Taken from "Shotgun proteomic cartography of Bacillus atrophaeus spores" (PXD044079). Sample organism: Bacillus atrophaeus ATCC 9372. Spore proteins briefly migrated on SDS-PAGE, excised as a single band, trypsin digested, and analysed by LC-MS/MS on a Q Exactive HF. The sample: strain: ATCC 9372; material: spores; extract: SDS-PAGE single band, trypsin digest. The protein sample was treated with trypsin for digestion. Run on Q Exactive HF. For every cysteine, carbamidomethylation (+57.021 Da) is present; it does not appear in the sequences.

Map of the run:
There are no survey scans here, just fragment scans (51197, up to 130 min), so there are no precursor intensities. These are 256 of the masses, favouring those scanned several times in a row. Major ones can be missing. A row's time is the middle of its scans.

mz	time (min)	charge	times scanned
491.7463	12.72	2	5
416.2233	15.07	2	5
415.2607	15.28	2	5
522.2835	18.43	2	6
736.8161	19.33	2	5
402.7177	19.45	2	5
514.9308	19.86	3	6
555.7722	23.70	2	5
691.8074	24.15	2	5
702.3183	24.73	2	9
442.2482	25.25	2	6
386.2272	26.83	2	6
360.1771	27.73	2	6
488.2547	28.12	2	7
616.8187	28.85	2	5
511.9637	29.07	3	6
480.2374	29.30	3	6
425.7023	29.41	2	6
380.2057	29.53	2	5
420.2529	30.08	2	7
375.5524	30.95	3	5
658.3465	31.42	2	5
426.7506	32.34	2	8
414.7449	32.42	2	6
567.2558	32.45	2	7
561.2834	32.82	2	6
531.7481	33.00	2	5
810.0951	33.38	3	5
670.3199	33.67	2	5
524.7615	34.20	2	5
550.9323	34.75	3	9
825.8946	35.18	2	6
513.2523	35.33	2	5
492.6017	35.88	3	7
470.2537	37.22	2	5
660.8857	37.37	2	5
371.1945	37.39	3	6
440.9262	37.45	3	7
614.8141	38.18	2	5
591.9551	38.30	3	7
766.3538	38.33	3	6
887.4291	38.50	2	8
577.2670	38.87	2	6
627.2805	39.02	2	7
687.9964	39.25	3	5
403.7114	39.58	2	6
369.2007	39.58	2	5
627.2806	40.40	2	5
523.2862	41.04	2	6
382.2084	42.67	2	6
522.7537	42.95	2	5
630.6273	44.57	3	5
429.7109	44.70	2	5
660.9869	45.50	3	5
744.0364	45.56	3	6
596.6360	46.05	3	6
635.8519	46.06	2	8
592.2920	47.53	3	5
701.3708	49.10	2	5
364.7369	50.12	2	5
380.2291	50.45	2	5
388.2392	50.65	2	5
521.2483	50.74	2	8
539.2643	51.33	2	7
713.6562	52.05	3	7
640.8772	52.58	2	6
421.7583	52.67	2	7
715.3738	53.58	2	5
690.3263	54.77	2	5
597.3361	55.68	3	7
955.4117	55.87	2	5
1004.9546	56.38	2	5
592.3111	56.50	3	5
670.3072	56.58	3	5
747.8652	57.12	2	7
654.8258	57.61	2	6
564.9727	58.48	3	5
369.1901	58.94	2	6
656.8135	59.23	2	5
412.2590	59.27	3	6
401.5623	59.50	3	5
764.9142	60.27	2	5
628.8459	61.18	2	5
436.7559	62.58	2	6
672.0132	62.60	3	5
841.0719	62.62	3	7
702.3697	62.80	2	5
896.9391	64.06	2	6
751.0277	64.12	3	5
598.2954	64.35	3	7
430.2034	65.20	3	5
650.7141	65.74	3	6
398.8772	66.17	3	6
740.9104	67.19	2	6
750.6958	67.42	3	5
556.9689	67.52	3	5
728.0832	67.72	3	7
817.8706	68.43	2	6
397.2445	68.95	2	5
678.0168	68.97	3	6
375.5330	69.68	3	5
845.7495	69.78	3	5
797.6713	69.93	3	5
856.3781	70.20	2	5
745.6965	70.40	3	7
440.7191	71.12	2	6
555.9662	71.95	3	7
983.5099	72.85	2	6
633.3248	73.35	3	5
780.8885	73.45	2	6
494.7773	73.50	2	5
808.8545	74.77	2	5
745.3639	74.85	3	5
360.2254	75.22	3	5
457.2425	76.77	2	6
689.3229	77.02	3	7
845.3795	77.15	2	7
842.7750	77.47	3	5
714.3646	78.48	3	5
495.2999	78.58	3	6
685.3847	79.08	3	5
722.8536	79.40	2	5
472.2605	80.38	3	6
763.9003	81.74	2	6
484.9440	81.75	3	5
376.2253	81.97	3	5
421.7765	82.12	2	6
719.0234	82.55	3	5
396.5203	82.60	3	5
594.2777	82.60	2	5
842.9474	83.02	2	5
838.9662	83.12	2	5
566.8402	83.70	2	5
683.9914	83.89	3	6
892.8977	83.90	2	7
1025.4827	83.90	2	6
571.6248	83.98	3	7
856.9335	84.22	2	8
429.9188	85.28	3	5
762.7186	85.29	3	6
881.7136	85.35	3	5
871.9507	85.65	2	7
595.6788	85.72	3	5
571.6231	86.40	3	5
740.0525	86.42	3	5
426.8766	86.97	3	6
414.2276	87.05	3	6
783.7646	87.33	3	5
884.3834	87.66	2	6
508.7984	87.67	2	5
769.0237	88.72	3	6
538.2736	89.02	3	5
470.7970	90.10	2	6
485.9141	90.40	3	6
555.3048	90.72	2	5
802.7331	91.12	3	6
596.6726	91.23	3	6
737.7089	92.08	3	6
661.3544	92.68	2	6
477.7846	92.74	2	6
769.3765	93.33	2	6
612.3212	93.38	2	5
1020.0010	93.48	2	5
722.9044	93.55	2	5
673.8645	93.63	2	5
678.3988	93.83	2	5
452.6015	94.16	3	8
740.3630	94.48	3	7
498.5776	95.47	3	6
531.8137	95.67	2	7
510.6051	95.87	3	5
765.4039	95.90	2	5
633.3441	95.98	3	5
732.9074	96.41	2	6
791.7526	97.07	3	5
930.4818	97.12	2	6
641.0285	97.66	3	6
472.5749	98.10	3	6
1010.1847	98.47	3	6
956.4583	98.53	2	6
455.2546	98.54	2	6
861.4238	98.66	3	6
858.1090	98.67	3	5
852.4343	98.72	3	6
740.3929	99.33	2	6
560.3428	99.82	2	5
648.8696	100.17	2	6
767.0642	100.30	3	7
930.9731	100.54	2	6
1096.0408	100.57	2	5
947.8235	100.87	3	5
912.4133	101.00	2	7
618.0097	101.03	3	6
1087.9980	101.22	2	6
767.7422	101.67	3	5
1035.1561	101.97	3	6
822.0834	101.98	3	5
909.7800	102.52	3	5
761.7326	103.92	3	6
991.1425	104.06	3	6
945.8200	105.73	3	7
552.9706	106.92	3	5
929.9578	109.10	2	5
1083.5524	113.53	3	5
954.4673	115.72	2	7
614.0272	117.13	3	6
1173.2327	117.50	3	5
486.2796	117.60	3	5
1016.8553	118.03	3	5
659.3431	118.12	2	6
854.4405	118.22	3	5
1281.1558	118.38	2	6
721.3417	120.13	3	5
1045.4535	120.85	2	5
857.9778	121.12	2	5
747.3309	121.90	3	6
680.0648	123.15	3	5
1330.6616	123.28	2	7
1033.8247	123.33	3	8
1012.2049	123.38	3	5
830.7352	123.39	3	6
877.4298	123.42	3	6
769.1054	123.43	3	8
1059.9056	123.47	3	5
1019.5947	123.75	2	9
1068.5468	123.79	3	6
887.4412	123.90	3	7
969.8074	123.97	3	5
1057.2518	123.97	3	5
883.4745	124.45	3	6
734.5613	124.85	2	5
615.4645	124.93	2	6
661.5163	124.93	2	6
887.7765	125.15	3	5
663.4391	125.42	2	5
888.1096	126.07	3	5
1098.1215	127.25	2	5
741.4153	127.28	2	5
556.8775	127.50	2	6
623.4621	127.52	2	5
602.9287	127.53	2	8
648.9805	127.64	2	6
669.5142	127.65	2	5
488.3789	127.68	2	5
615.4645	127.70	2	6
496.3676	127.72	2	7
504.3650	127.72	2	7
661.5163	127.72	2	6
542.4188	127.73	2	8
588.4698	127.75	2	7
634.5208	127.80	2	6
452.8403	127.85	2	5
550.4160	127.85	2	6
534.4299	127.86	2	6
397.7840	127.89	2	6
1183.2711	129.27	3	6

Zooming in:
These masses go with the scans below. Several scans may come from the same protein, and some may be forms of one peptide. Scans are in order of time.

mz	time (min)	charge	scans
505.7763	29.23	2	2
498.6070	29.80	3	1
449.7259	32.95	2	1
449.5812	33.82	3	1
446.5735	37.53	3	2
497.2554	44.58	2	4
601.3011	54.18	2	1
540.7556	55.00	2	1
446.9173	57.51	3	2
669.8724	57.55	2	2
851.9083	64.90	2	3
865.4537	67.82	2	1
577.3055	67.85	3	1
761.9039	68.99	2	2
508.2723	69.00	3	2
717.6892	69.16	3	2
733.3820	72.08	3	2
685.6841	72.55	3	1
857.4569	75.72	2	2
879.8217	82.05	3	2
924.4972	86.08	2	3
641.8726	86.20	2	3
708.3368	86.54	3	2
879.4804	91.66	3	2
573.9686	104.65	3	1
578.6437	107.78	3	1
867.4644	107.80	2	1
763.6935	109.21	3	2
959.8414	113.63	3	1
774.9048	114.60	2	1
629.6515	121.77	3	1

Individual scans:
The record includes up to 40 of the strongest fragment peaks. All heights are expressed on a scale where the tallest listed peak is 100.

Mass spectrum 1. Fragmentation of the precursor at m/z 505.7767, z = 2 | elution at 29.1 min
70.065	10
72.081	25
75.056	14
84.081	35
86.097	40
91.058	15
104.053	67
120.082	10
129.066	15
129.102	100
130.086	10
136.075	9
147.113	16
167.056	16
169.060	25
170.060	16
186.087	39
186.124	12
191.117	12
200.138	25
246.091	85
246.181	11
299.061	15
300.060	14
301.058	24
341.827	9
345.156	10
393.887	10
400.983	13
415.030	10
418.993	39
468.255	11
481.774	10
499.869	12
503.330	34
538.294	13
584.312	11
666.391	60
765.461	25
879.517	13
Proposed peptide: MNVYTVRK, probability 0.99
From: Phosphoglucomutase (BATR1942_02255, A0ABN3Z9K5)
Annotated peaks: V immonium (72.081), K-NH3 immonium (84.081), M immonium (104.053), y1-H2O (129.102), y1-NH3 (130.086), Y immonium (136.075), y1 (147.113), b2 (246.091), b3 (345.156), y4 (503.330), y5 (666.391), y6 (765.461)

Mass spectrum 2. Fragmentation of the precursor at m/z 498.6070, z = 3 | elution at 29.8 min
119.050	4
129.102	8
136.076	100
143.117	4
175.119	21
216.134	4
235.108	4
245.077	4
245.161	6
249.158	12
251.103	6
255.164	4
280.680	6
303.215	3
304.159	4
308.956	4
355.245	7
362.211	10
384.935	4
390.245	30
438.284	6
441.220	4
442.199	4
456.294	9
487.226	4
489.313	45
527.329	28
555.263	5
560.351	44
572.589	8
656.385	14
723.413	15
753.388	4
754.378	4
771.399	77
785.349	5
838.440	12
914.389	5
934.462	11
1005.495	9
Proposed peptide: RVVTAEDYAVSKR, probability 0.99
From: Phosphoglucomutase (BATR1942_02255, A0ABN3Z9K5)
Annotated peaks: Y immonium (136.076), y1 (175.119), internal-SK (216.134), internal-YA (235.108), internal-ED (245.077), y4 2+ (245.161), b5-H2O 2+ (255.164), y5 2+ (280.680), y2 (303.215), b3 (355.245), y6 2+ (362.211), y3 (390.245), b4-H2O (438.284), b4 (456.294), y4 (489.313), b5 (527.329), y5 (560.351), y6 (723.413), b7-H2O (753.388), b7-NH3 (754.378), b7 (771.399), y7 (838.440), b8 (934.462), b9 (1005.495)

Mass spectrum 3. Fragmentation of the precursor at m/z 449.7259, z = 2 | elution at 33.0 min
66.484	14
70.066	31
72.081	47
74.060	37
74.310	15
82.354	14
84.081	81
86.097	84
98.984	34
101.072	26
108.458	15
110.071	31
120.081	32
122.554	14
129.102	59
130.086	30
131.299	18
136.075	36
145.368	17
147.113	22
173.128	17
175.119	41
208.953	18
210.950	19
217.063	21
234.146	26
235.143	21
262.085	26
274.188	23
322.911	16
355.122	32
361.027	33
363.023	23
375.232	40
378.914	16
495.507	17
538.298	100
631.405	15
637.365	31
Proposed peptide: M(ox)NVYTVR, probability 0.99
From: Phosphoglucomutase (BATR1942_02255, A0ABN3Z9K5)
Annotated peaks: V immonium (72.081), T immonium (74.060), Y immonium (136.075), y1 (175.119), b2 (262.085), y2 (274.188), y3 (375.232), y4 (538.298), y5 (637.365)

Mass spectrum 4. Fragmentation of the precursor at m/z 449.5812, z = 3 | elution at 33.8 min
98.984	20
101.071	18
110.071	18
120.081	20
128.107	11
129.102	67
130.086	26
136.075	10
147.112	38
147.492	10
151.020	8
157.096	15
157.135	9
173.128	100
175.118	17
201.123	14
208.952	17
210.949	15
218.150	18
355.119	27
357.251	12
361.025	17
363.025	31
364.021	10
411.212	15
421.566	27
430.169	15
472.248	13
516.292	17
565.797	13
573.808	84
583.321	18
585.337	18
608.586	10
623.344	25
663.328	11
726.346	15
Proposed peptide: TVDRIVQETSAK, probability 0.99
From: Phosphoglucomutase (BATR1942_02255, A0ABN3Z9K5)
Annotated peaks: Q immonium (101.071), y1-H2O (129.102), y1-NH3 (130.086), y1 (147.112), a2 (173.128), b2 (201.123), y2 (218.150), b4 (472.248), y9 2+ (516.292), y10 2+ (573.808), b5 (585.337), y11 2+ (623.344), y6 (663.328)

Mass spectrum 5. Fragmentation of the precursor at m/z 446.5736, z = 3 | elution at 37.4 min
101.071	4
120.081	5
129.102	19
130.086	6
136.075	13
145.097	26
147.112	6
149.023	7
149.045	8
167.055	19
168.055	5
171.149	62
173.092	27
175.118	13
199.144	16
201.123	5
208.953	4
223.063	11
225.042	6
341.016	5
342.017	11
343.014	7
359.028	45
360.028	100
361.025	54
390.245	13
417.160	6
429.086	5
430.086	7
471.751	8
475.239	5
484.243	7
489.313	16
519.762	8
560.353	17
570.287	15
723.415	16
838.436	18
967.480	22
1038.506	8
Against scan 2, the neutral mass is about 156.10 Da lighter. Recurring here: scan 2's y1, y3, y4, y5, y6 and y7. Shifted by that mass: that scan's b3 to 199.144 (b2 here).
Proposed peptide: VVTAEDYAVSKR, probability 0.99
From: Phosphoglucomutase (BATR1942_02255, A0ABN3Z9K5)
Annotated peaks: Y immonium (136.075), a2 (171.149), y1 (175.118), b2 (199.144), y3 (390.245), internal-TAED (417.160), y8-H2O 2+ (475.239), y8 2+ (484.243), y4 (489.313), y9 2+ (519.762), y5 (560.353), y10 2+ (570.287), y6 (723.415), y7 (838.436), y8 (967.480)

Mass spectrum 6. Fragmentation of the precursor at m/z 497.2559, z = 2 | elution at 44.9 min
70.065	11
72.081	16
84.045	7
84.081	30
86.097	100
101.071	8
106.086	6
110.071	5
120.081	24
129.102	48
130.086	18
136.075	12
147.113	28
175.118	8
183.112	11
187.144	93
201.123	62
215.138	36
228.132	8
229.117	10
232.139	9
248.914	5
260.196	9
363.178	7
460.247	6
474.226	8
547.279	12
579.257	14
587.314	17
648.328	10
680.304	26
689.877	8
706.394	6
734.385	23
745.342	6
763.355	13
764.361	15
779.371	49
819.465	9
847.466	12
Proposed peptide: TIVTSEMGR, probability 0.99
From: Phosphoglucomutase (BATR1942_02255, A0ABN3Z9K5)
Annotated peaks: V immonium (72.081), E-H2O immonium (84.045), L/I immonium (86.097), y1 (175.118), internal-VT-H2O (183.112), a2 (187.144), internal-VT (201.123), b2 (215.138), y2 (232.139), y3 (363.178), y5 (579.257), y6 (680.304), y7 (779.371)
Probably co-isolated: DLDTSVEGR, charge 2, m/z 496.24; its peaks: b2 (229.117), y4 (460.247), y5 (547.279), y6 (648.328), y7 (763.355)

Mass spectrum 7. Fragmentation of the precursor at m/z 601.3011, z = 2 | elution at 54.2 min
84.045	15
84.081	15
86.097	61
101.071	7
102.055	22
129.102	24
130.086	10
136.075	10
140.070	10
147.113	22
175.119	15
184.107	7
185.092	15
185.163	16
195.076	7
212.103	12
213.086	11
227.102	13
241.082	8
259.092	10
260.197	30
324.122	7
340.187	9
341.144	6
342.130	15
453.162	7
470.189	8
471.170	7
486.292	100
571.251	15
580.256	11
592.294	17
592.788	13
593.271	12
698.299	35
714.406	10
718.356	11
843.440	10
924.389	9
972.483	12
Proposed peptide: QTEELDPEIK, probability 0.99
From: Phosphoglucomutase (BATR1942_02255, A0ABN3Z9K5)
Annotated peaks: E-H2O immonium (84.045), K-NH3 immonium (84.081), L/I immonium (86.097), a1 (101.071), E immonium (102.055), y1-H2O (129.102), y1-NH3 (130.086), y1 (147.113), b2-H2O (212.103), b2-NH3 (213.086), internal-PE (227.102), internal-EE-H2O (241.082), internal-EE (259.092), y2 (260.197), internal-PEI (340.187), b3-H2O (341.144), b3-NH3 (342.130), b4-H2O (470.189), b4-NH3 (471.170), y4 (486.292), prec-H2O 2+ (592.294), prec-NH3 2+ (592.788), b6-H2O (698.299), y6 (714.406), y7 (843.440), b8-H2O (924.389), y8 (972.483)

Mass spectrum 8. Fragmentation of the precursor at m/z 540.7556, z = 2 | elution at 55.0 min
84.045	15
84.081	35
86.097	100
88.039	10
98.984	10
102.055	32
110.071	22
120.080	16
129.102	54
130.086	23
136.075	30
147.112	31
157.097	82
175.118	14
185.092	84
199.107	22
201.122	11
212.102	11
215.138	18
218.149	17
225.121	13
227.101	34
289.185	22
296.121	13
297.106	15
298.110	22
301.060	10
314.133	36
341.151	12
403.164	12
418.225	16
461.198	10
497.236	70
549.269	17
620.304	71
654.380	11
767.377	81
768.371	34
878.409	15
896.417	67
Proposed peptide: SPEFAMEAAK, probability 0.99
From: Phosphoglucomutase (BATR1942_02255, A0ABN3Z9K5)
Annotated peaks: E-H2O immonium (84.045), K-NH3 immonium (84.081), E immonium (102.055), F immonium (120.080), y1-H2O (129.102), y1-NH3 (130.086), y1 (147.112), a2 (157.097), b2 (185.092), internal-PE-CO (199.107), y2-NH3 (201.122), y2 (218.149), internal-PE (227.101), y3 (289.185), b3-H2O (296.121), b3 (314.133), internal-AMEA (403.164), y4 (418.225), b4 (461.198), y9 2+ (497.236), y5 (549.269), y6 (620.304), y7 (767.377), y8-H2O (878.409), y8 (896.417)

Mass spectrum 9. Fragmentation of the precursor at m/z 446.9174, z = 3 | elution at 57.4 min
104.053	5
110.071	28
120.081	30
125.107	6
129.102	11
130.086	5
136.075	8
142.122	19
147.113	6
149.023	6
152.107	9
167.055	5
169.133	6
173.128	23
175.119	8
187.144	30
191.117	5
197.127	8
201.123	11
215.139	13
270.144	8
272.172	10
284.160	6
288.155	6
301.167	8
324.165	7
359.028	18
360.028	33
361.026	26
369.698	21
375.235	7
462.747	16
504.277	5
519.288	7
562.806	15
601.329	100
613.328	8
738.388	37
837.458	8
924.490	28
Proposed peptide: LTSISVHPELSR, probability 0.99
From: Phosphoglucomutase (BATR1942_02255, A0ABN3Z9K5)
Annotated peaks: H immonium (110.071), internal-SI-CO (173.128), y1 (175.119), a2 (187.144), b2-H2O (197.127), internal-SI (201.123), b2 (215.139), internal-SIS-H2O (270.144), b3-H2O (284.160), internal-SIS (288.155), y5 2+ (301.167), internal-SVH (324.165), y6 2+ (369.698), y3 (375.235), y8 2+ (462.747), y4 (504.277), y9 2+ (519.288), y10 2+ (562.806), y5 (601.329), y11 2+ (613.328), y6 (738.388), y7 (837.458), y8 (924.490)

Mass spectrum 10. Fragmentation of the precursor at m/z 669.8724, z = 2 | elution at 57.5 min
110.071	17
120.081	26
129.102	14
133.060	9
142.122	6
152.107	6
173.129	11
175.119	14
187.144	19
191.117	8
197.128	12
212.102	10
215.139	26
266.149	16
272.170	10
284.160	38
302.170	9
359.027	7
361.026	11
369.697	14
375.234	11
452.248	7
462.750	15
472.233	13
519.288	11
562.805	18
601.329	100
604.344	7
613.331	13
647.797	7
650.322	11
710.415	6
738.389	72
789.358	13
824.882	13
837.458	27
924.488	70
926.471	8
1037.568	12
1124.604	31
The same neutral mass as scan 9, in a different charge state and at about the same time. Recurring here: scan 9's y6, y6 2+, y7, y8, y8 2+, y9 2+, y10 2+ and y11 2+.
Proposed peptide: LTSISVHPELSR, probability 0.99
From: Phosphoglucomutase (BATR1942_02255, A0ABN3Z9K5)
Annotated peaks: H immonium (110.071), y1 (175.119), a2 (187.144), b2-H2O (197.128), b2 (215.139), b3-H2O (284.160), b3 (302.170), y6 2+ (369.697), y3 (375.234), y8 2+ (462.750), y9 2+ (519.288), y10 2+ (562.805), y5 (601.329), y11 2+ (613.331), y6 (738.389), y7 (837.458), y8 (924.488), y9 (1037.568), y10 (1124.604)

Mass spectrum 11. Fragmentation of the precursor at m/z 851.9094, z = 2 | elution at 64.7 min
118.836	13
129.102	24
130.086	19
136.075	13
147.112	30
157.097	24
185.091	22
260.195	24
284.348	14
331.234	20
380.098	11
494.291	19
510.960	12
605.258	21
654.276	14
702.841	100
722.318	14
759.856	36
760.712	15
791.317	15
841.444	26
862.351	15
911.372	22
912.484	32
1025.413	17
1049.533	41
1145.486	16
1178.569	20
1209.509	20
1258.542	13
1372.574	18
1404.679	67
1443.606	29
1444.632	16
Proposed peptide: SPNPEEHAAFEYAIK, probability 0.99
From: Phosphoglucomutase (BATR1942_02255, A0ABN3Z9K5)
Annotated peaks: y1-H2O (129.102), y1-NH3 (130.086), Y immonium (136.075), y1 (147.112), a2 (157.097), b2 (185.091), y2 (260.195), y3 (331.234), y4 (494.291), b11 2+ (605.258), b6 (654.276), y12 2+ (702.841), b13 2+ (722.318), y13 2+ (759.856), b7 (791.317), y7 (841.444), y8 (912.484), y9 (1049.533), y10 (1178.569), b11 (1209.509), b12 (1372.574), y12 (1404.679), b13 (1443.606)

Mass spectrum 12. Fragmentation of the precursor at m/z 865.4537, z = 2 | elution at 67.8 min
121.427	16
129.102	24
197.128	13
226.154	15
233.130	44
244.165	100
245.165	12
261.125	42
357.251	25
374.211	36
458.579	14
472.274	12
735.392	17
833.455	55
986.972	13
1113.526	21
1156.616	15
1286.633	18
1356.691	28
Proposed peptide: M(ox)ILAENKEEAIDLPK, probability 0.90
From: Phosphoglucomutase (BATR1942_02255, A0ABN3Z9K5)
Annotated peaks: y1-H2O (129.102), b2-CH4SO (197.128), y2-H2O (226.154), a2 (233.130), y2 (244.165), b2 (261.125), y3 (357.251), b3 (374.211), y4 (472.274), y13 2+ (735.392), prec-CH4SO 2+ (833.455), y10 (1156.616), y12 (1356.691)

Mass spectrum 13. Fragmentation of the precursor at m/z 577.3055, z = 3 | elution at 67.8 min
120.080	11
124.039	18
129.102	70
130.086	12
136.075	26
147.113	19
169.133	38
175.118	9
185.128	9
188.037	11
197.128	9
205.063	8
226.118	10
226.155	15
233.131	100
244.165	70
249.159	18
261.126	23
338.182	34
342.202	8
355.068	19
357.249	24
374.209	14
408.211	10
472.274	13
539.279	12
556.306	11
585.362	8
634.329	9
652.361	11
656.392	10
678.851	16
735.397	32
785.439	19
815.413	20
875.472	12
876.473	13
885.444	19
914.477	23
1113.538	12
Same neutral mass as scan 12, in a different charge state and at about the same time. Shared peaks include that scan's b2, b3, y2, y3, y4 and y13 2+.
Proposed peptide: M(ox)ILAENKEEAIDLPK, probability 0.99
From: Phosphoglucomutase (BATR1942_02255, A0ABN3Z9K5)
Annotated peaks: y1-H2O (129.102), y1-NH3 (130.086), y1 (147.113), internal-LA (185.128), b2-CH4SO (197.128), y2-H2O (226.155), a2 (233.131), y2 (244.165), b2 (261.126), internal-IDL (342.202), y3 (357.249), b3 (374.209), y4 (472.274), y5 (585.362), y11-H2O 2+ (634.329), y6 (656.392), y12 2+ (678.851), y13 2+ (735.397), y7 (785.439), y8 (914.477)

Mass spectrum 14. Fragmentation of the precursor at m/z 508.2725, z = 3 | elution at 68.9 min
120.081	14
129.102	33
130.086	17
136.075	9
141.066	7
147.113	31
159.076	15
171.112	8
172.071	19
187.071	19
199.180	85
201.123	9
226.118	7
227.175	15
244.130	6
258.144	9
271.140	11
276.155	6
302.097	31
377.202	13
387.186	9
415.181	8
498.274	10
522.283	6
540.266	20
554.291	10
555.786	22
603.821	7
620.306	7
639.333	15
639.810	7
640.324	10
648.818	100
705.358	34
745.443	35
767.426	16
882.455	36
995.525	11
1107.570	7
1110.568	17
Proposed peptide: IIGEDIDKVYTEK, probability 0.99
From: Phosphoglucomutase (BATR1942_02255, A0ABN3Z9K5)
Annotated peaks: y1-H2O (129.102), y1-NH3 (130.086), Y immonium (136.075), y1 (147.113), internal-GE-CO (159.076), internal-IG (171.112), internal-GE (187.071), a2 (199.180), b2 (227.175), internal-DK (244.130), y2-H2O (258.144), y2 (276.155), internal-GED (302.097), y3 (377.202), internal-IGED (415.181), y8 2+ (498.274), y4 (540.266), y9 2+ (555.786), y10 2+ (620.306), y5 (639.333), y11-H2O 2+ (639.810), y11 2+ (648.818), y12 2+ (705.358), y6 (767.426), y7 (882.455), y9 (1110.568)

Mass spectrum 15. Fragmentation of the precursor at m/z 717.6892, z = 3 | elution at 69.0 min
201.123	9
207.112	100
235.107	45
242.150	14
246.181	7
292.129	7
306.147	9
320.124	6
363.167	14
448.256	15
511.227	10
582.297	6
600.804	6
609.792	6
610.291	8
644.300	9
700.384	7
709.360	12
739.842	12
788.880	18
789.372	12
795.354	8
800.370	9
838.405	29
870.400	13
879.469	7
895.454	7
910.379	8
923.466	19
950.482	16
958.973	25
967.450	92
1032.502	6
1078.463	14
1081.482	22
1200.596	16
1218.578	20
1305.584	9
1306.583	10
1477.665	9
Proposed peptide: AYAGIVVTASHNPPEYNGYK, probability 0.99
From: Phosphoglucomutase (BATR1942_02255, A0ABN3Z9K5)
Annotated peaks: internal-VT (201.123), a2 (207.112), b2 (235.107), internal-AGI (242.150), internal-YAG (292.129), b3 (306.147), b4 (363.167), y10 2+ (609.792), y10 2+ isotope (610.291), y5 (644.300), y14 2+ (788.880), y15 2+ (838.405), y7 (870.400), y17 2+ (923.466), y18-NH3 2+ (950.482), y18 2+ (958.973), y8 (967.450), y9 (1081.482), y10 (1218.578), y11 (1305.584), y11 isotope (1306.583), y13 (1477.665)
Probably co-isolated: SDRPWTGYDYDTM(ox)ADDVK, charge 3, m/z 717.64; its peaks: y2 (246.181), y7 (795.354), b7 (800.370), y8 (910.379), b9 (1078.463)

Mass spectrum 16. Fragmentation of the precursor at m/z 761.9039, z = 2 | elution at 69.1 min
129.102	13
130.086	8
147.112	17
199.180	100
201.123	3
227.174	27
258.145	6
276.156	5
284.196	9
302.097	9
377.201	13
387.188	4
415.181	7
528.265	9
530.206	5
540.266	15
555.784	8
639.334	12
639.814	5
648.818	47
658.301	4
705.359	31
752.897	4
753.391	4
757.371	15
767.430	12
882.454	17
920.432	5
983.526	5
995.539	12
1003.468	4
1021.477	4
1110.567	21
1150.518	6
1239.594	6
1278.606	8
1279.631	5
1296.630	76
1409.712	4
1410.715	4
Same neutral mass as scan 14, in a different charge state and at about the same time. Recurring here: scan 14's y4, y5, y6, y7, y9, y9 2+, y11 2+ and y12 2+.
Proposed peptide: IIGEDIDKVYTEK, probability 0.99
From: Phosphoglucomutase (BATR1942_02255, A0ABN3Z9K5)
Annotated peaks: y1-H2O (129.102), y1-NH3 (130.086), y1 (147.112), a2 (199.180), b2 (227.174), y2-H2O (258.145), y2 (276.156), b3 (284.196), internal-GED (302.097), y3 (377.201), internal-IGED (415.181), b5 (528.265), y4 (540.266), y9 2+ (555.784), y5 (639.334), y11-H2O 2+ (639.814), y11 2+ (648.818), y12 2+ (705.359), prec-H2O 2+ (752.897), prec-NH3 2+ (753.391), y6 (767.430), y7 (882.454), y8 (995.539), y9 (1110.567), y11-H2O (1278.606), y11 (1296.630), y12 (1409.712), y12 isotope (1410.715)

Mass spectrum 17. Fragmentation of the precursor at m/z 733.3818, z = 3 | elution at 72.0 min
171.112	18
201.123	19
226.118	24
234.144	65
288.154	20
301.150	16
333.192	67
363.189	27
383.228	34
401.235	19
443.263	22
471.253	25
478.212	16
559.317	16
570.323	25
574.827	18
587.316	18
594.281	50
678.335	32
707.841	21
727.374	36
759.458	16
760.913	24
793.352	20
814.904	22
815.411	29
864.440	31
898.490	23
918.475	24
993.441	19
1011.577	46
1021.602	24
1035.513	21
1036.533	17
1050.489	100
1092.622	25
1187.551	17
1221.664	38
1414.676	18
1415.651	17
Proposed peptide: KGDAVVTIGGLHGTVDSIDESK, probability 0.99
From: Preprotein translocase subunit YajC (yajC, A0ABN3ZCG4)
Annotated peaks: internal-AV (171.112), internal-VT (201.123), y2 (234.144), b3 (301.150), y3 (363.189), a5 (443.263), b5 (471.253), y4 (478.212), b6 (570.323), b12 2+ (574.827), y11 2+ (594.281), y6 (678.335), y14 2+ (707.841), prec-H2O 3+ (727.374), b16 2+ (760.913), y7 (793.352), y16 2+ (814.904), y16 2+ isotope (815.411), y17 2+ (864.440), b10 (898.490), b19 2+ (918.475), b11 (1011.577), y21 2+ (1035.513), y10 (1050.489), y11 (1187.551), y14 (1414.676)

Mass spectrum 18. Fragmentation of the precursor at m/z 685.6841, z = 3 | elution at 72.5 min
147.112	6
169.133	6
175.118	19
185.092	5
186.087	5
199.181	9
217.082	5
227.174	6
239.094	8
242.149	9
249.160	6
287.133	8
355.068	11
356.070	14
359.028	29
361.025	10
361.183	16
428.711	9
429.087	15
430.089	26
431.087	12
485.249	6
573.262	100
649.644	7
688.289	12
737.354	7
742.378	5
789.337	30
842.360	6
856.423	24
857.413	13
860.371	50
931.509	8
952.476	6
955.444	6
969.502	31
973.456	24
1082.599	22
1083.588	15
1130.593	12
Proposed peptide: LGKEQNADILIATDPDADR, probability 0.99
From: Phosphoglucomutase (BATR1942_02255, A0ABN3Z9K5)
Annotated peaks: y1 (175.118), internal-NA (186.087), internal-IL-CO (199.181), internal-TD (217.082), internal-IL (227.174), y5 2+ (287.133), y3 (361.183), b8 2+ (428.711), b9 2+ (485.249), y5 (573.262), y6 (688.289), y7 (789.337), y8-H2O (842.360), b8 (856.423), y8 (860.371), b9-NH3 (952.476), y9-H2O (955.444), b9 (969.502), y9 (973.456), b10 (1082.599)

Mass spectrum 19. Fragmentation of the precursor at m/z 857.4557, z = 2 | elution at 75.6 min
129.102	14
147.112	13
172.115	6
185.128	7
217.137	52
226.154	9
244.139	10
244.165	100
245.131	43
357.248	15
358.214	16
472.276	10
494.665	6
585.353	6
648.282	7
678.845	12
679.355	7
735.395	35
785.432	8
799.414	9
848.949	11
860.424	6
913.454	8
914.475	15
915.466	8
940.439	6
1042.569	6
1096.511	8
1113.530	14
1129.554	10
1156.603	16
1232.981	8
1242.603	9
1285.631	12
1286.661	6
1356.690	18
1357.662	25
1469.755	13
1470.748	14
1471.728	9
Compared with scan 12, this peptide measures about 16.00 Da lighter. Recurring here: scan 12's y2, y3, y4, y10, y12 and y13 2+. Shifted by that mass: that scan's b2 to 245.131, b3 to 358.214.
Proposed peptide: MILAENKEEAIDLPK, probability 0.99
From: Phosphoglucomutase (BATR1942_02255, A0ABN3Z9K5)
Annotated peaks: y1-H2O (129.102), y1 (147.112), internal-LA (185.128), a2 (217.137), y2-H2O (226.154), y2 (244.165), b2 (245.131), y3 (357.248), b3 (358.214), y4 (472.276), y5 (585.353), y12 2+ (678.845), y13 2+ (735.395), y7 (785.432), prec-NH3 2+ (848.949), y8 (914.475), y9 (1042.569), b10 (1129.554), y10 (1156.603), y12 (1356.690), b12 (1357.662), y13 (1469.755), b13 (1470.748)

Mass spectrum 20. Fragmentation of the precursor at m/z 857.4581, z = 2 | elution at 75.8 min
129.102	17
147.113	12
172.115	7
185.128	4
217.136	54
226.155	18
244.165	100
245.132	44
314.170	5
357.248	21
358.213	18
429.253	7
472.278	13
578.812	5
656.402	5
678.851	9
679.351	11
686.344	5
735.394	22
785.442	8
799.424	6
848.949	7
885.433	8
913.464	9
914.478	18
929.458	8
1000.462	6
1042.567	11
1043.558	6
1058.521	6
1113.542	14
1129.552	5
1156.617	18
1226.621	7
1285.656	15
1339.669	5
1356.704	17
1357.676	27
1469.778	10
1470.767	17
Same precursor as scan 19 and at about the same time. Shared peaks include that scan's y7, y8, y9, y10, y12, y12 2+, y13 and y13 2+.
Proposed peptide: MILAENKEEAIDLPK, probability 0.99
From: Phosphoglucomutase (BATR1942_02255, A0ABN3Z9K5)
Annotated peaks: y1-H2O (129.102), y1 (147.113), internal-LA (185.128), a2 (217.136), y2-H2O (226.155), y2 (244.165), b2 (245.132), internal-LAE (314.170), y3 (357.248), b3 (358.213), b4 (429.253), y4 (472.278), y10 2+ (578.812), y6 (656.402), y12 2+ (678.851), y12 2+ isotope (679.351), y13 2+ (735.394), y7 (785.442), prec-NH3 2+ (848.949), y8 (914.478), b8 (929.458), y9 (1042.567), b9 (1058.521), b10 (1129.552), y10 (1156.617), y11 (1285.656), b12-H2O (1339.669), y12 (1356.704), b12 (1357.676), y13 (1469.778), b13 (1470.767)

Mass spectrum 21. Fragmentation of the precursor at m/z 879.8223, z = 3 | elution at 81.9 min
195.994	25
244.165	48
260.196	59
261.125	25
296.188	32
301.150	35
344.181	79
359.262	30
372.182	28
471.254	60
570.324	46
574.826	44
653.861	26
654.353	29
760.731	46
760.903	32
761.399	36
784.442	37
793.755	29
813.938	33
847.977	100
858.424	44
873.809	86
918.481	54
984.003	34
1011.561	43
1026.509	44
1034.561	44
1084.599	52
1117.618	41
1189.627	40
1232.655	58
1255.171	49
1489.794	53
Compared with scan 17, this peptide measures about 439.32 Da heavier. The peaks in common include scan 17's b3, b5, b6, b11, b12 2+, b16 2+ and b19 2+. Shifted by that mass, divided by the ion's charge: that scan's y7 to 1232.655 (y11 here), y10 to 1489.794 (y14 here), y11 2+ to 813.938 (y15 2+ here), y16 2+ to 1034.561 (y20 2+ here), y21 2+ to 1255.171 (y25 2+ here).
Proposed peptide: KGDAVVTIGGLHGTVDSIDESKVVIK, probability 0.99
From: Preprotein translocase subunit YajC (yajC, A0ABN3ZCG4)
Annotated peaks: y2 (260.196), b3 (301.150), y3 (359.262), b4 (372.182), b5 (471.254), b6 (570.324), b12 2+ (574.826), b14 2+ (653.861), b7-NH3 (654.353), b16 2+ (760.903), b16 2+ isotope (761.399), b8 (784.442), y15 2+ (813.938), prec-H2O 3+ (873.809), b19 2+ (918.481), b11 (1011.561), b21 2+ (1026.509), y20 2+ (1034.561), y10 (1117.618), b24 2+ (1189.627), y11 (1232.655), y25 2+ (1255.171), y14 (1489.794)

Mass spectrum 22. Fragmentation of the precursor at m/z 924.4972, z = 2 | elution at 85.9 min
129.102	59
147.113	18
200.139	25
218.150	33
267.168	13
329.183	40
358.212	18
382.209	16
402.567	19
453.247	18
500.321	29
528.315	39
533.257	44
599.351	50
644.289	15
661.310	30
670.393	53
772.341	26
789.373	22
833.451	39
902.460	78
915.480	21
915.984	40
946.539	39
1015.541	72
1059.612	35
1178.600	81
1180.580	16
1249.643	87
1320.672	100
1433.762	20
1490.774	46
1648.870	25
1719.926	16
Proposed peptide: KASAGLAAYILQQGEEAK, probability 0.99
From: Phosphoglucomutase (BATR1942_02255, A0ABN3Z9K5)
Annotated peaks: y1-H2O (129.102), y1 (147.113), b2 (200.139), y2 (218.150), y3-H2O (329.183), b4 (358.212), a6 (500.321), b6 (528.315), y5 (533.257), b7 (599.351), y6-NH3 (644.289), y6 (661.310), b8 (670.393), y7-NH3 (772.341), y7 (789.373), b9 (833.451), y8 (902.460), prec-H2O 2+ (915.480), prec-NH3 2+ (915.984), b10 (946.539), y9 (1015.541), b11 (1059.612), y10 (1178.600), y11 (1249.643), y12 (1320.672), y13 (1433.762), y14 (1490.774), y16 (1648.870)

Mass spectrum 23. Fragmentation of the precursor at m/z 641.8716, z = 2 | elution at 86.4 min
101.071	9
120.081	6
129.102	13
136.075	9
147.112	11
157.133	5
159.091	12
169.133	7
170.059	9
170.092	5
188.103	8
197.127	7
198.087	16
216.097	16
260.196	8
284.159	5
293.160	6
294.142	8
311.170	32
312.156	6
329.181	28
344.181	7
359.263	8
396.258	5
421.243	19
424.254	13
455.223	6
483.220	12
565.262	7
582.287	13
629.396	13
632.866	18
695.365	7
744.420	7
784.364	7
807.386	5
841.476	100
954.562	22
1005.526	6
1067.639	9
Proposed peptide: QSILPDNGVVLK, probability 0.99
From: Phosphoglucomutase (BATR1942_02255, A0ABN3Z9K5)
Annotated peaks: a1 (101.071), y1-H2O (129.102), y1 (147.112), a2 (188.103), b2-H2O (198.087), b2 (216.097), y2 (260.196), b3-H2O (311.170), b3-NH3 (312.156), b3 (329.181), y3 (359.263), y8 2+ (421.243), b4-H2O (424.254), internal-PDNGV (483.220), internal-PDNGVV (582.287), y6 (629.396), prec-H2O 2+ (632.866), y7 (744.420), y8 (841.476), y9 (954.562), b10-H2O (1005.526), y10 (1067.639)

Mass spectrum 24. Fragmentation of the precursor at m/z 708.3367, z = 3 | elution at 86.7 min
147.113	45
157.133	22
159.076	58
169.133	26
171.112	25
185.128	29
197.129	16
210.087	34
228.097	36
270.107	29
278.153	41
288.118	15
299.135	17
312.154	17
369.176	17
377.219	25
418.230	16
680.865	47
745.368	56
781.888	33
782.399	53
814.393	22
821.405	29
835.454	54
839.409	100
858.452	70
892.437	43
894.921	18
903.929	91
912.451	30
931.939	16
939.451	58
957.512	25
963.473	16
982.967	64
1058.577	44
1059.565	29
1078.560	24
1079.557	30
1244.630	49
Proposed peptide: GTSAEDSDQRLAALSEDVMK, probability 0.99
From: Phosphoglucomutase (BATR1942_02255, A0ABN3Z9K5)
Annotated peaks: y1 (147.113), internal-LA-CO (157.133), b2 (159.076), internal-LA (185.128), b3-H2O (228.097), internal-SAE-H2O (270.107), y2 (278.153), internal-SAE (288.118), b4-H2O (299.135), y3 (377.219), y12 2+ (680.865), y14 2+ (781.888), y7 (821.405), y15 2+ (839.409), y8 (892.437), y16-H2O 2+ (894.921), y16 2+ (903.929), y17 2+ (939.451), y9 (963.473), y18 2+ (982.967)

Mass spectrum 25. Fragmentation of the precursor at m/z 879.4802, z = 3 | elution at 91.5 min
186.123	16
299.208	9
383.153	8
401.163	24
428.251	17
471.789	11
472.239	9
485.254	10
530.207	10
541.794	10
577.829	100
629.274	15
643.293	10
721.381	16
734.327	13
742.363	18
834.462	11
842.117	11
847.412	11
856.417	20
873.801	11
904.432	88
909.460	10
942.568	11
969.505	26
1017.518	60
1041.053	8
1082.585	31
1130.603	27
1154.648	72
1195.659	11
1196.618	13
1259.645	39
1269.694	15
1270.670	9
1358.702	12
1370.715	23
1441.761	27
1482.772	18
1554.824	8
Compared with scan 18, the neutral mass is about 581.39 Da heavier. Recurring here: that scan's b8, b9, b9 2+ and b10. Moved by the same mass, divided by the ion's charge: scan 18's y3 to 942.568 (y9 here), y5 to 1154.648 (y11 here), y5 2+ to 577.829 (y11 2+ here), y6 to 1269.694 (y12 here), y7 to 1370.715 (y13 here).
Proposed peptide: LGKEQNADILIATDPDADRLGIAVK, probability 0.90
From: Phosphoglucomutase (BATR1942_02255, A0ABN3Z9K5)
Annotated peaks: internal-GK (186.123), b3 (299.208), b4 (428.251), y9 2+ (471.789), b9 2+ (485.254), b10 2+ (541.794), y11 2+ (577.829), y14 2+ (721.381), y16 2+ (834.462), b8 (856.417), prec-NH3 3+ (873.801), y9 (942.568), b9 (969.505), y20 2+ (1041.053), b10 (1082.585), y11 (1154.648), b11 (1195.659), y12 (1269.694), y13 (1370.715), y14 (1441.761), b14 (1482.772), y15 (1554.824)
Probably co-isolated: VGDEVEIIGLQEENSK, charge 2, m/z 879.94; its peaks: b4 (401.163), b6 (629.274), y6 (734.327), b7 (742.363), y7 (847.412), y8 (904.432), y9 (1017.518), y10 (1130.603), y11 (1259.645)

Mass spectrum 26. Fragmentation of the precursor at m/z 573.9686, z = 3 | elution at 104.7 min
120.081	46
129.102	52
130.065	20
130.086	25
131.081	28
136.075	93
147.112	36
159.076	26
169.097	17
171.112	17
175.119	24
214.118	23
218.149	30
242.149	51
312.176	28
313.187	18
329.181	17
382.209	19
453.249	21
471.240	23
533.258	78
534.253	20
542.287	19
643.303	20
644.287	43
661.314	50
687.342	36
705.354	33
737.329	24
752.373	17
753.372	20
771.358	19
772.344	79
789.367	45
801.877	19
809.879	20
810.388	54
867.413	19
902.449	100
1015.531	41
Relative to scan 22, the neutral mass is about 128.10 Da lighter. Recurring here: that scan's y1, y2, y5, y6, y7, y8 and y9. Shifted by that mass: scan 22's b8 to 542.287 (b7 here), b9 to 705.354 (b8 here).
Proposed peptide: ASAGLAAYILQQGEEAK, probability 0.99
From: Phosphoglucomutase (BATR1942_02255, A0ABN3Z9K5)
Annotated peaks: y1-H2O (129.102), y1-NH3 (130.086), a2 (131.081), Y immonium (136.075), y1 (147.112), b2 (159.076), internal-GL (171.112), y2 (218.149), internal-LQ (242.149), internal-AGLA (313.187), y3-H2O (329.181), b5-H2O (382.209), b6-H2O (453.249), y5 (533.258), b7 (542.287), y6-H2O (643.303), y6-NH3 (644.287), y6 (661.314), b8-H2O (687.342), b8 (705.354), y7-H2O (771.358), y7-NH3 (772.344), y7 (789.367), y8 (902.449), y9 (1015.531)

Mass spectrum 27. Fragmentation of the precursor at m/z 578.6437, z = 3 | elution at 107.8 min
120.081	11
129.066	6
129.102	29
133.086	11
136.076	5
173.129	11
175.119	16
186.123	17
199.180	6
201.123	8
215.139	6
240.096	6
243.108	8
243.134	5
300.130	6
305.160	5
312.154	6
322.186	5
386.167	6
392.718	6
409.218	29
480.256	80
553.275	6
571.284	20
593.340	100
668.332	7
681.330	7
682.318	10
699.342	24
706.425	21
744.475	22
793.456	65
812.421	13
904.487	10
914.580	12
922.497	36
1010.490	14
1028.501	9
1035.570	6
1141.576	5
Proposed peptide: GKQGAEQIESILASFR, probability 0.99
From: Phosphoglucomutase (BATR1942_02255, A0ABN3Z9K5)
Annotated peaks: F immonium (120.081), internal-GA (129.066), internal-SI-CO (173.129), y1 (175.119), b2 (186.123), internal-SI (201.123), internal-IE-CO (215.139), internal-IE (243.134), y2-NH3 (305.160), y2 (322.186), internal-QGAE (386.167), y3 (409.218), y4 (480.256), b6-H2O (553.275), b6 (571.284), y5 (593.340), b7-H2O (681.330), b7-NH3 (682.318), b7 (699.342), y6 (706.425), y7 (793.456), b8 (812.421), y8-H2O (904.487), y8 (922.497), b10-H2O (1010.490), b10 (1028.501), y9 (1035.570), b11 (1141.576)

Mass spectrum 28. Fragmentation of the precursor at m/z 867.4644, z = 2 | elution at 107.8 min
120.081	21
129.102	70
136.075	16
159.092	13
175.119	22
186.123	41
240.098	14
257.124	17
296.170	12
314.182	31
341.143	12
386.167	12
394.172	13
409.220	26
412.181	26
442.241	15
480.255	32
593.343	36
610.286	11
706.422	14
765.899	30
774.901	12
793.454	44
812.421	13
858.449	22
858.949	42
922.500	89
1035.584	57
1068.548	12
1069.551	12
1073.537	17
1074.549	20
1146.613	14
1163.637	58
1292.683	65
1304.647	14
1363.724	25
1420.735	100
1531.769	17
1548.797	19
The same neutral mass as scan 27, in a different charge state and at about the same time. The peaks in common include that scan's y1, y3, y4, y5, y6, y7, y8 and y9.
Proposed peptide: GKQGAEQIESILASFR, probability 0.99
From: Phosphoglucomutase (BATR1942_02255, A0ABN3Z9K5)
Annotated peaks: F immonium (120.081), y1 (175.119), b2 (186.123), internal-QGA (257.124), b3-H2O (296.170), b3 (314.182), internal-QGAE (386.167), y3 (409.220), b5 (442.241), y4 (480.255), y5 (593.343), y6 (706.422), y14-H2O 2+ (765.899), y14 2+ (774.901), y7 (793.454), b8 (812.421), prec-H2O 2+ (858.449), prec-NH3 2+ (858.949), y8 (922.500), y9 (1035.584), y10-NH3 (1146.613), y10 (1163.637), y11 (1292.683), y12 (1363.724), y13 (1420.735), y14-NH3 (1531.769), y14 (1548.797)

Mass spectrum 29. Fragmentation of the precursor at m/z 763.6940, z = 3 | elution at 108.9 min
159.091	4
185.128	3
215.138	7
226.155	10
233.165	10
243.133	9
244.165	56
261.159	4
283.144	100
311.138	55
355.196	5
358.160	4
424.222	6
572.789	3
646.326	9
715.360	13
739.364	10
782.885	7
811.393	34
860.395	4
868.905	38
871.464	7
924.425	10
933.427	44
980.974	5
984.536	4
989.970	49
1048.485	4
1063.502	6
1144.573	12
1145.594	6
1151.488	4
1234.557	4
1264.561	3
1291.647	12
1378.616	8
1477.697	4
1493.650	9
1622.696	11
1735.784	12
Proposed peptide: YFLEDGSWFCLRPSGTEPK, probability 0.99
From: Phosphoglucomutase (BATR1942_02255, A0ABN3Z9K5)
Annotated peaks: W immonium (159.091), internal-LE-CO (215.138), y2-H2O (226.155), internal-FL-CO (233.165), internal-LE (243.133), y2 (244.165), internal-FL (261.159), a2 (283.144), b2 (311.138), y3-H2O (355.196), internal-LED (358.160), b3 (424.222), y10 2+ (572.789), y11 2+ (646.326), y7 (715.360), y12 2+ (739.364), y13 2+ (782.885), y14 2+ (811.393), y15-NH3 2+ (860.395), y15 2+ (868.905), y8 (871.464), y16-H2O 2+ (924.425), y16 2+ (933.427), y9 (984.536), y17 2+ (989.970), y18 2+ (1063.502), y10 (1144.573), y11 (1291.647)

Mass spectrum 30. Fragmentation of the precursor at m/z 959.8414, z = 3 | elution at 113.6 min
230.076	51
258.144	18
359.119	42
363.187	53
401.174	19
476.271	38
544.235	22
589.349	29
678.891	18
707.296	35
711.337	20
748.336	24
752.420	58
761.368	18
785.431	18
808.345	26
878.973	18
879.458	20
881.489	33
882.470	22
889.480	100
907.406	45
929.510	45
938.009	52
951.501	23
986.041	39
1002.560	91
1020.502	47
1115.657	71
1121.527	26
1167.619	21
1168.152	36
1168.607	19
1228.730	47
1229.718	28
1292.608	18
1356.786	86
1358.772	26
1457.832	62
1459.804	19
Proposed peptide: NDEGKYTVLTGNQTGALLLHYLLSEK, probability 0.99
From: Phosphoglucomutase (BATR1942_02255, A0ABN3Z9K5)
Annotated peaks: b2 (230.076), y2-H2O (258.144), b3 (359.119), y3 (363.187), internal-TGNQ (401.174), y4 (476.271), b5 (544.235), y5 (589.349), y12 2+ (678.891), b6 (707.296), y6 (752.420), b14 2+ (761.368), b7 (808.345), y16 2+ (878.973), y7 (889.480), b8 (907.406), y17 2+ (929.510), y18 2+ (986.041), y8 (1002.560), b9 (1020.502), y9 (1115.657), b10 (1121.527), y21 2+ (1167.619), y10 (1228.730), b12 (1292.608), y12 (1356.786), y13 (1457.832)

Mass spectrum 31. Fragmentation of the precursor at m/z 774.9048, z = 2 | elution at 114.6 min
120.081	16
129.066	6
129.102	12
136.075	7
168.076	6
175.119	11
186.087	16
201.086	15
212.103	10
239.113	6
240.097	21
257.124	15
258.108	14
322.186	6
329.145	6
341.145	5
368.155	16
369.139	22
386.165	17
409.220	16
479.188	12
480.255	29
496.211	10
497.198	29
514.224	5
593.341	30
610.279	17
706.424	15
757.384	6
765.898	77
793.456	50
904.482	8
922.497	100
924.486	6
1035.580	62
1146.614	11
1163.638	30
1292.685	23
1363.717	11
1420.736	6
Against scan 27, the neutral mass is about 185.11 Da lighter. Recurring here: scan 27's y2, y3, y4, y5, y6, y7, y8 and y9. Moved by the same mass: that scan's b6 to 386.165 (b4 here), b7 to 514.224 (b5 here).
Proposed peptide: QGAEQIESILASFR, probability 0.99
From: Phosphoglucomutase (BATR1942_02255, A0ABN3Z9K5)
Annotated peaks: F immonium (120.081), internal-GA (129.066), b2-H2O (168.076), y1 (175.119), b2 (186.087), internal-AE (201.086), b3-H2O (239.113), b3-NH3 (240.097), b3 (257.124), internal-EQ (258.108), y2 (322.186), internal-AEQ (329.145), b4-H2O (368.155), b4-NH3 (369.139), b4 (386.165), y3 (409.220), y4 (480.255), b5-H2O (496.211), b5-NH3 (497.198), b5 (514.224), y5 (593.341), b6-NH3 (610.279), y6 (706.424), prec-H2O 2+ (765.898), y7 (793.456), y8-H2O (904.482), y8 (922.497), y9 (1035.580), y10-NH3 (1146.614), y10 (1163.638), y11 (1292.685), y12 (1363.717), y13 (1420.736)

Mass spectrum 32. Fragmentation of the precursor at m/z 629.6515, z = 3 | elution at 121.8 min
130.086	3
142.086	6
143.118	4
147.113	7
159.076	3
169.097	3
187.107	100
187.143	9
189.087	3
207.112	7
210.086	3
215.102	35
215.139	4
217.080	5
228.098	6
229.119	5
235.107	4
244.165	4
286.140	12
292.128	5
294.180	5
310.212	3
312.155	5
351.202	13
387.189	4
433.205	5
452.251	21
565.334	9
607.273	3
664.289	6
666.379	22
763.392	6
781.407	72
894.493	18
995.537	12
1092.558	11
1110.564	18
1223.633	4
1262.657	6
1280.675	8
Proposed peptide: DVASSFGLDTIDTLTGFK, probability 0.99
From: Phosphoglucomutase (BATR1942_02255, A0ABN3Z9K5)
Annotated peaks: y1-NH3 (130.086), y1 (147.113), internal-AS (159.076), a2 (187.107), internal-TI-CO (187.143), internal-DT-CO (189.087), internal-SF-CO (207.112), b2 (215.102), internal-TI (215.139), internal-DT (217.080), internal-LD (229.119), internal-SF (235.107), b3 (286.140), internal-SFG (292.128), y2 (294.180), y3 (351.202), internal-GLDT (387.189), internal-FGLD (433.205), y4 (452.251), y5 (565.334), b6 (607.273), b7 (664.289), y6 (666.379), y7-H2O (763.392), y7 (781.407), y8 (894.493), y9 (995.537), y10-H2O (1092.558), y10 (1110.564), y12-H2O (1262.657), y12 (1280.675)

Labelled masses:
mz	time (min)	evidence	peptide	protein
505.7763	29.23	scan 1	MNVYTVRK	Phosphoglucomutase (A0ABN3Z9K5)
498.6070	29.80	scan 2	RVVTAEDYAVSKR	Phosphoglucomutase (A0ABN3Z9K5)
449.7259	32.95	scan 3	M(ox)NVYTVR	Phosphoglucomutase (A0ABN3Z9K5)
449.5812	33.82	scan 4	TVDRIVQETSAK	Phosphoglucomutase (A0ABN3Z9K5)
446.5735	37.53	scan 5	VVTAEDYAVSKR	Phosphoglucomutase (A0ABN3Z9K5)
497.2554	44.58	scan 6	TIVTSEMGR	Phosphoglucomutase (A0ABN3Z9K5)
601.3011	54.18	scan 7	QTEELDPEIK	Phosphoglucomutase (A0ABN3Z9K5)
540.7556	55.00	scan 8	SPEFAMEAAK	Phosphoglucomutase (A0ABN3Z9K5)
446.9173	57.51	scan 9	LTSISVHPELSR	Phosphoglucomutase (A0ABN3Z9K5)
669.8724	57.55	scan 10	LTSISVHPELSR	Phosphoglucomutase (A0ABN3Z9K5)
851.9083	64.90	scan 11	SPNPEEHAAFEYAIK	Phosphoglucomutase (A0ABN3Z9K5)
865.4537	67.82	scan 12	M(ox)ILAENKEEAIDLPK	Phosphoglucomutase (A0ABN3Z9K5)
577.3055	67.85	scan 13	M(ox)ILAENKEEAIDLPK	Phosphoglucomutase (A0ABN3Z9K5)
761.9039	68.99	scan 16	IIGEDIDKVYTEK	Phosphoglucomutase (A0ABN3Z9K5)
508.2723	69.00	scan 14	IIGEDIDKVYTEK	Phosphoglucomutase (A0ABN3Z9K5)
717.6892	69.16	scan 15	AYAGIVVTASHNPPEYNGYK	Phosphoglucomutase (A0ABN3Z9K5)
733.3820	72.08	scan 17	KGDAVVTIGGLHGTVDSIDESK	yajC
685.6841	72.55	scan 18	LGKEQNADILIATDPDADR	Phosphoglucomutase (A0ABN3Z9K5)
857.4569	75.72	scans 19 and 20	MILAENKEEAIDLPK	Phosphoglucomutase (A0ABN3Z9K5)
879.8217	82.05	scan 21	KGDAVVTIGGLHGTVDSIDESKVVIK	yajC
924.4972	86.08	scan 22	KASAGLAAYILQQGEEAK	Phosphoglucomutase (A0ABN3Z9K5)
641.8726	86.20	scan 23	QSILPDNGVVLK	Phosphoglucomutase (A0ABN3Z9K5)
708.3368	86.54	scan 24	GTSAEDSDQRLAALSEDVMK	Phosphoglucomutase (A0ABN3Z9K5)
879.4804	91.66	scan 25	LGKEQNADILIATDPDADRLGIAVK	Phosphoglucomutase (A0ABN3Z9K5)
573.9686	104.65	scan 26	ASAGLAAYILQQGEEAK	Phosphoglucomutase (A0ABN3Z9K5)
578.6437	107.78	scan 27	GKQGAEQIESILASFR	Phosphoglucomutase (A0ABN3Z9K5)
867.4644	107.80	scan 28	GKQGAEQIESILASFR	Phosphoglucomutase (A0ABN3Z9K5)
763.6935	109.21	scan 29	YFLEDGSWFCLRPSGTEPK	Phosphoglucomutase (A0ABN3Z9K5)
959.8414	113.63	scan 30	NDEGKYTVLTGNQTGALLLHYLLSEK	Phosphoglucomutase (A0ABN3Z9K5)
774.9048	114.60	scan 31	QGAEQIESILASFR	Phosphoglucomutase (A0ABN3Z9K5)
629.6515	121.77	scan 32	DVASSFGLDTIDTLTGFK	Phosphoglucomutase (A0ABN3Z9K5)

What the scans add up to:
- Scans 1, 2, 3, 4, 5, 6, 7, 8, 9, 10, 11, 12, 13, 14, 15, 16, 18, 19, 20, 22, 23, 24, 25, 26, 27, 28, 29, 30, 31 and 32: 24 peptides of Phosphoglucomutase (BATR1942_02255, A0ABN3Z9K5). These scans cover residues 12-21, 60-84, 98-107, 137-156, 202-226, 275-340, 343-381, 465-480, 491-518, 524-542 and 551-582 of its 582 residues.
- Scans 17 and 21: 2 peptides of Preprotein translocase subunit YajC (yajC, A0ABN3ZCG4). These scans cover residues 42-67 of its 87 residues.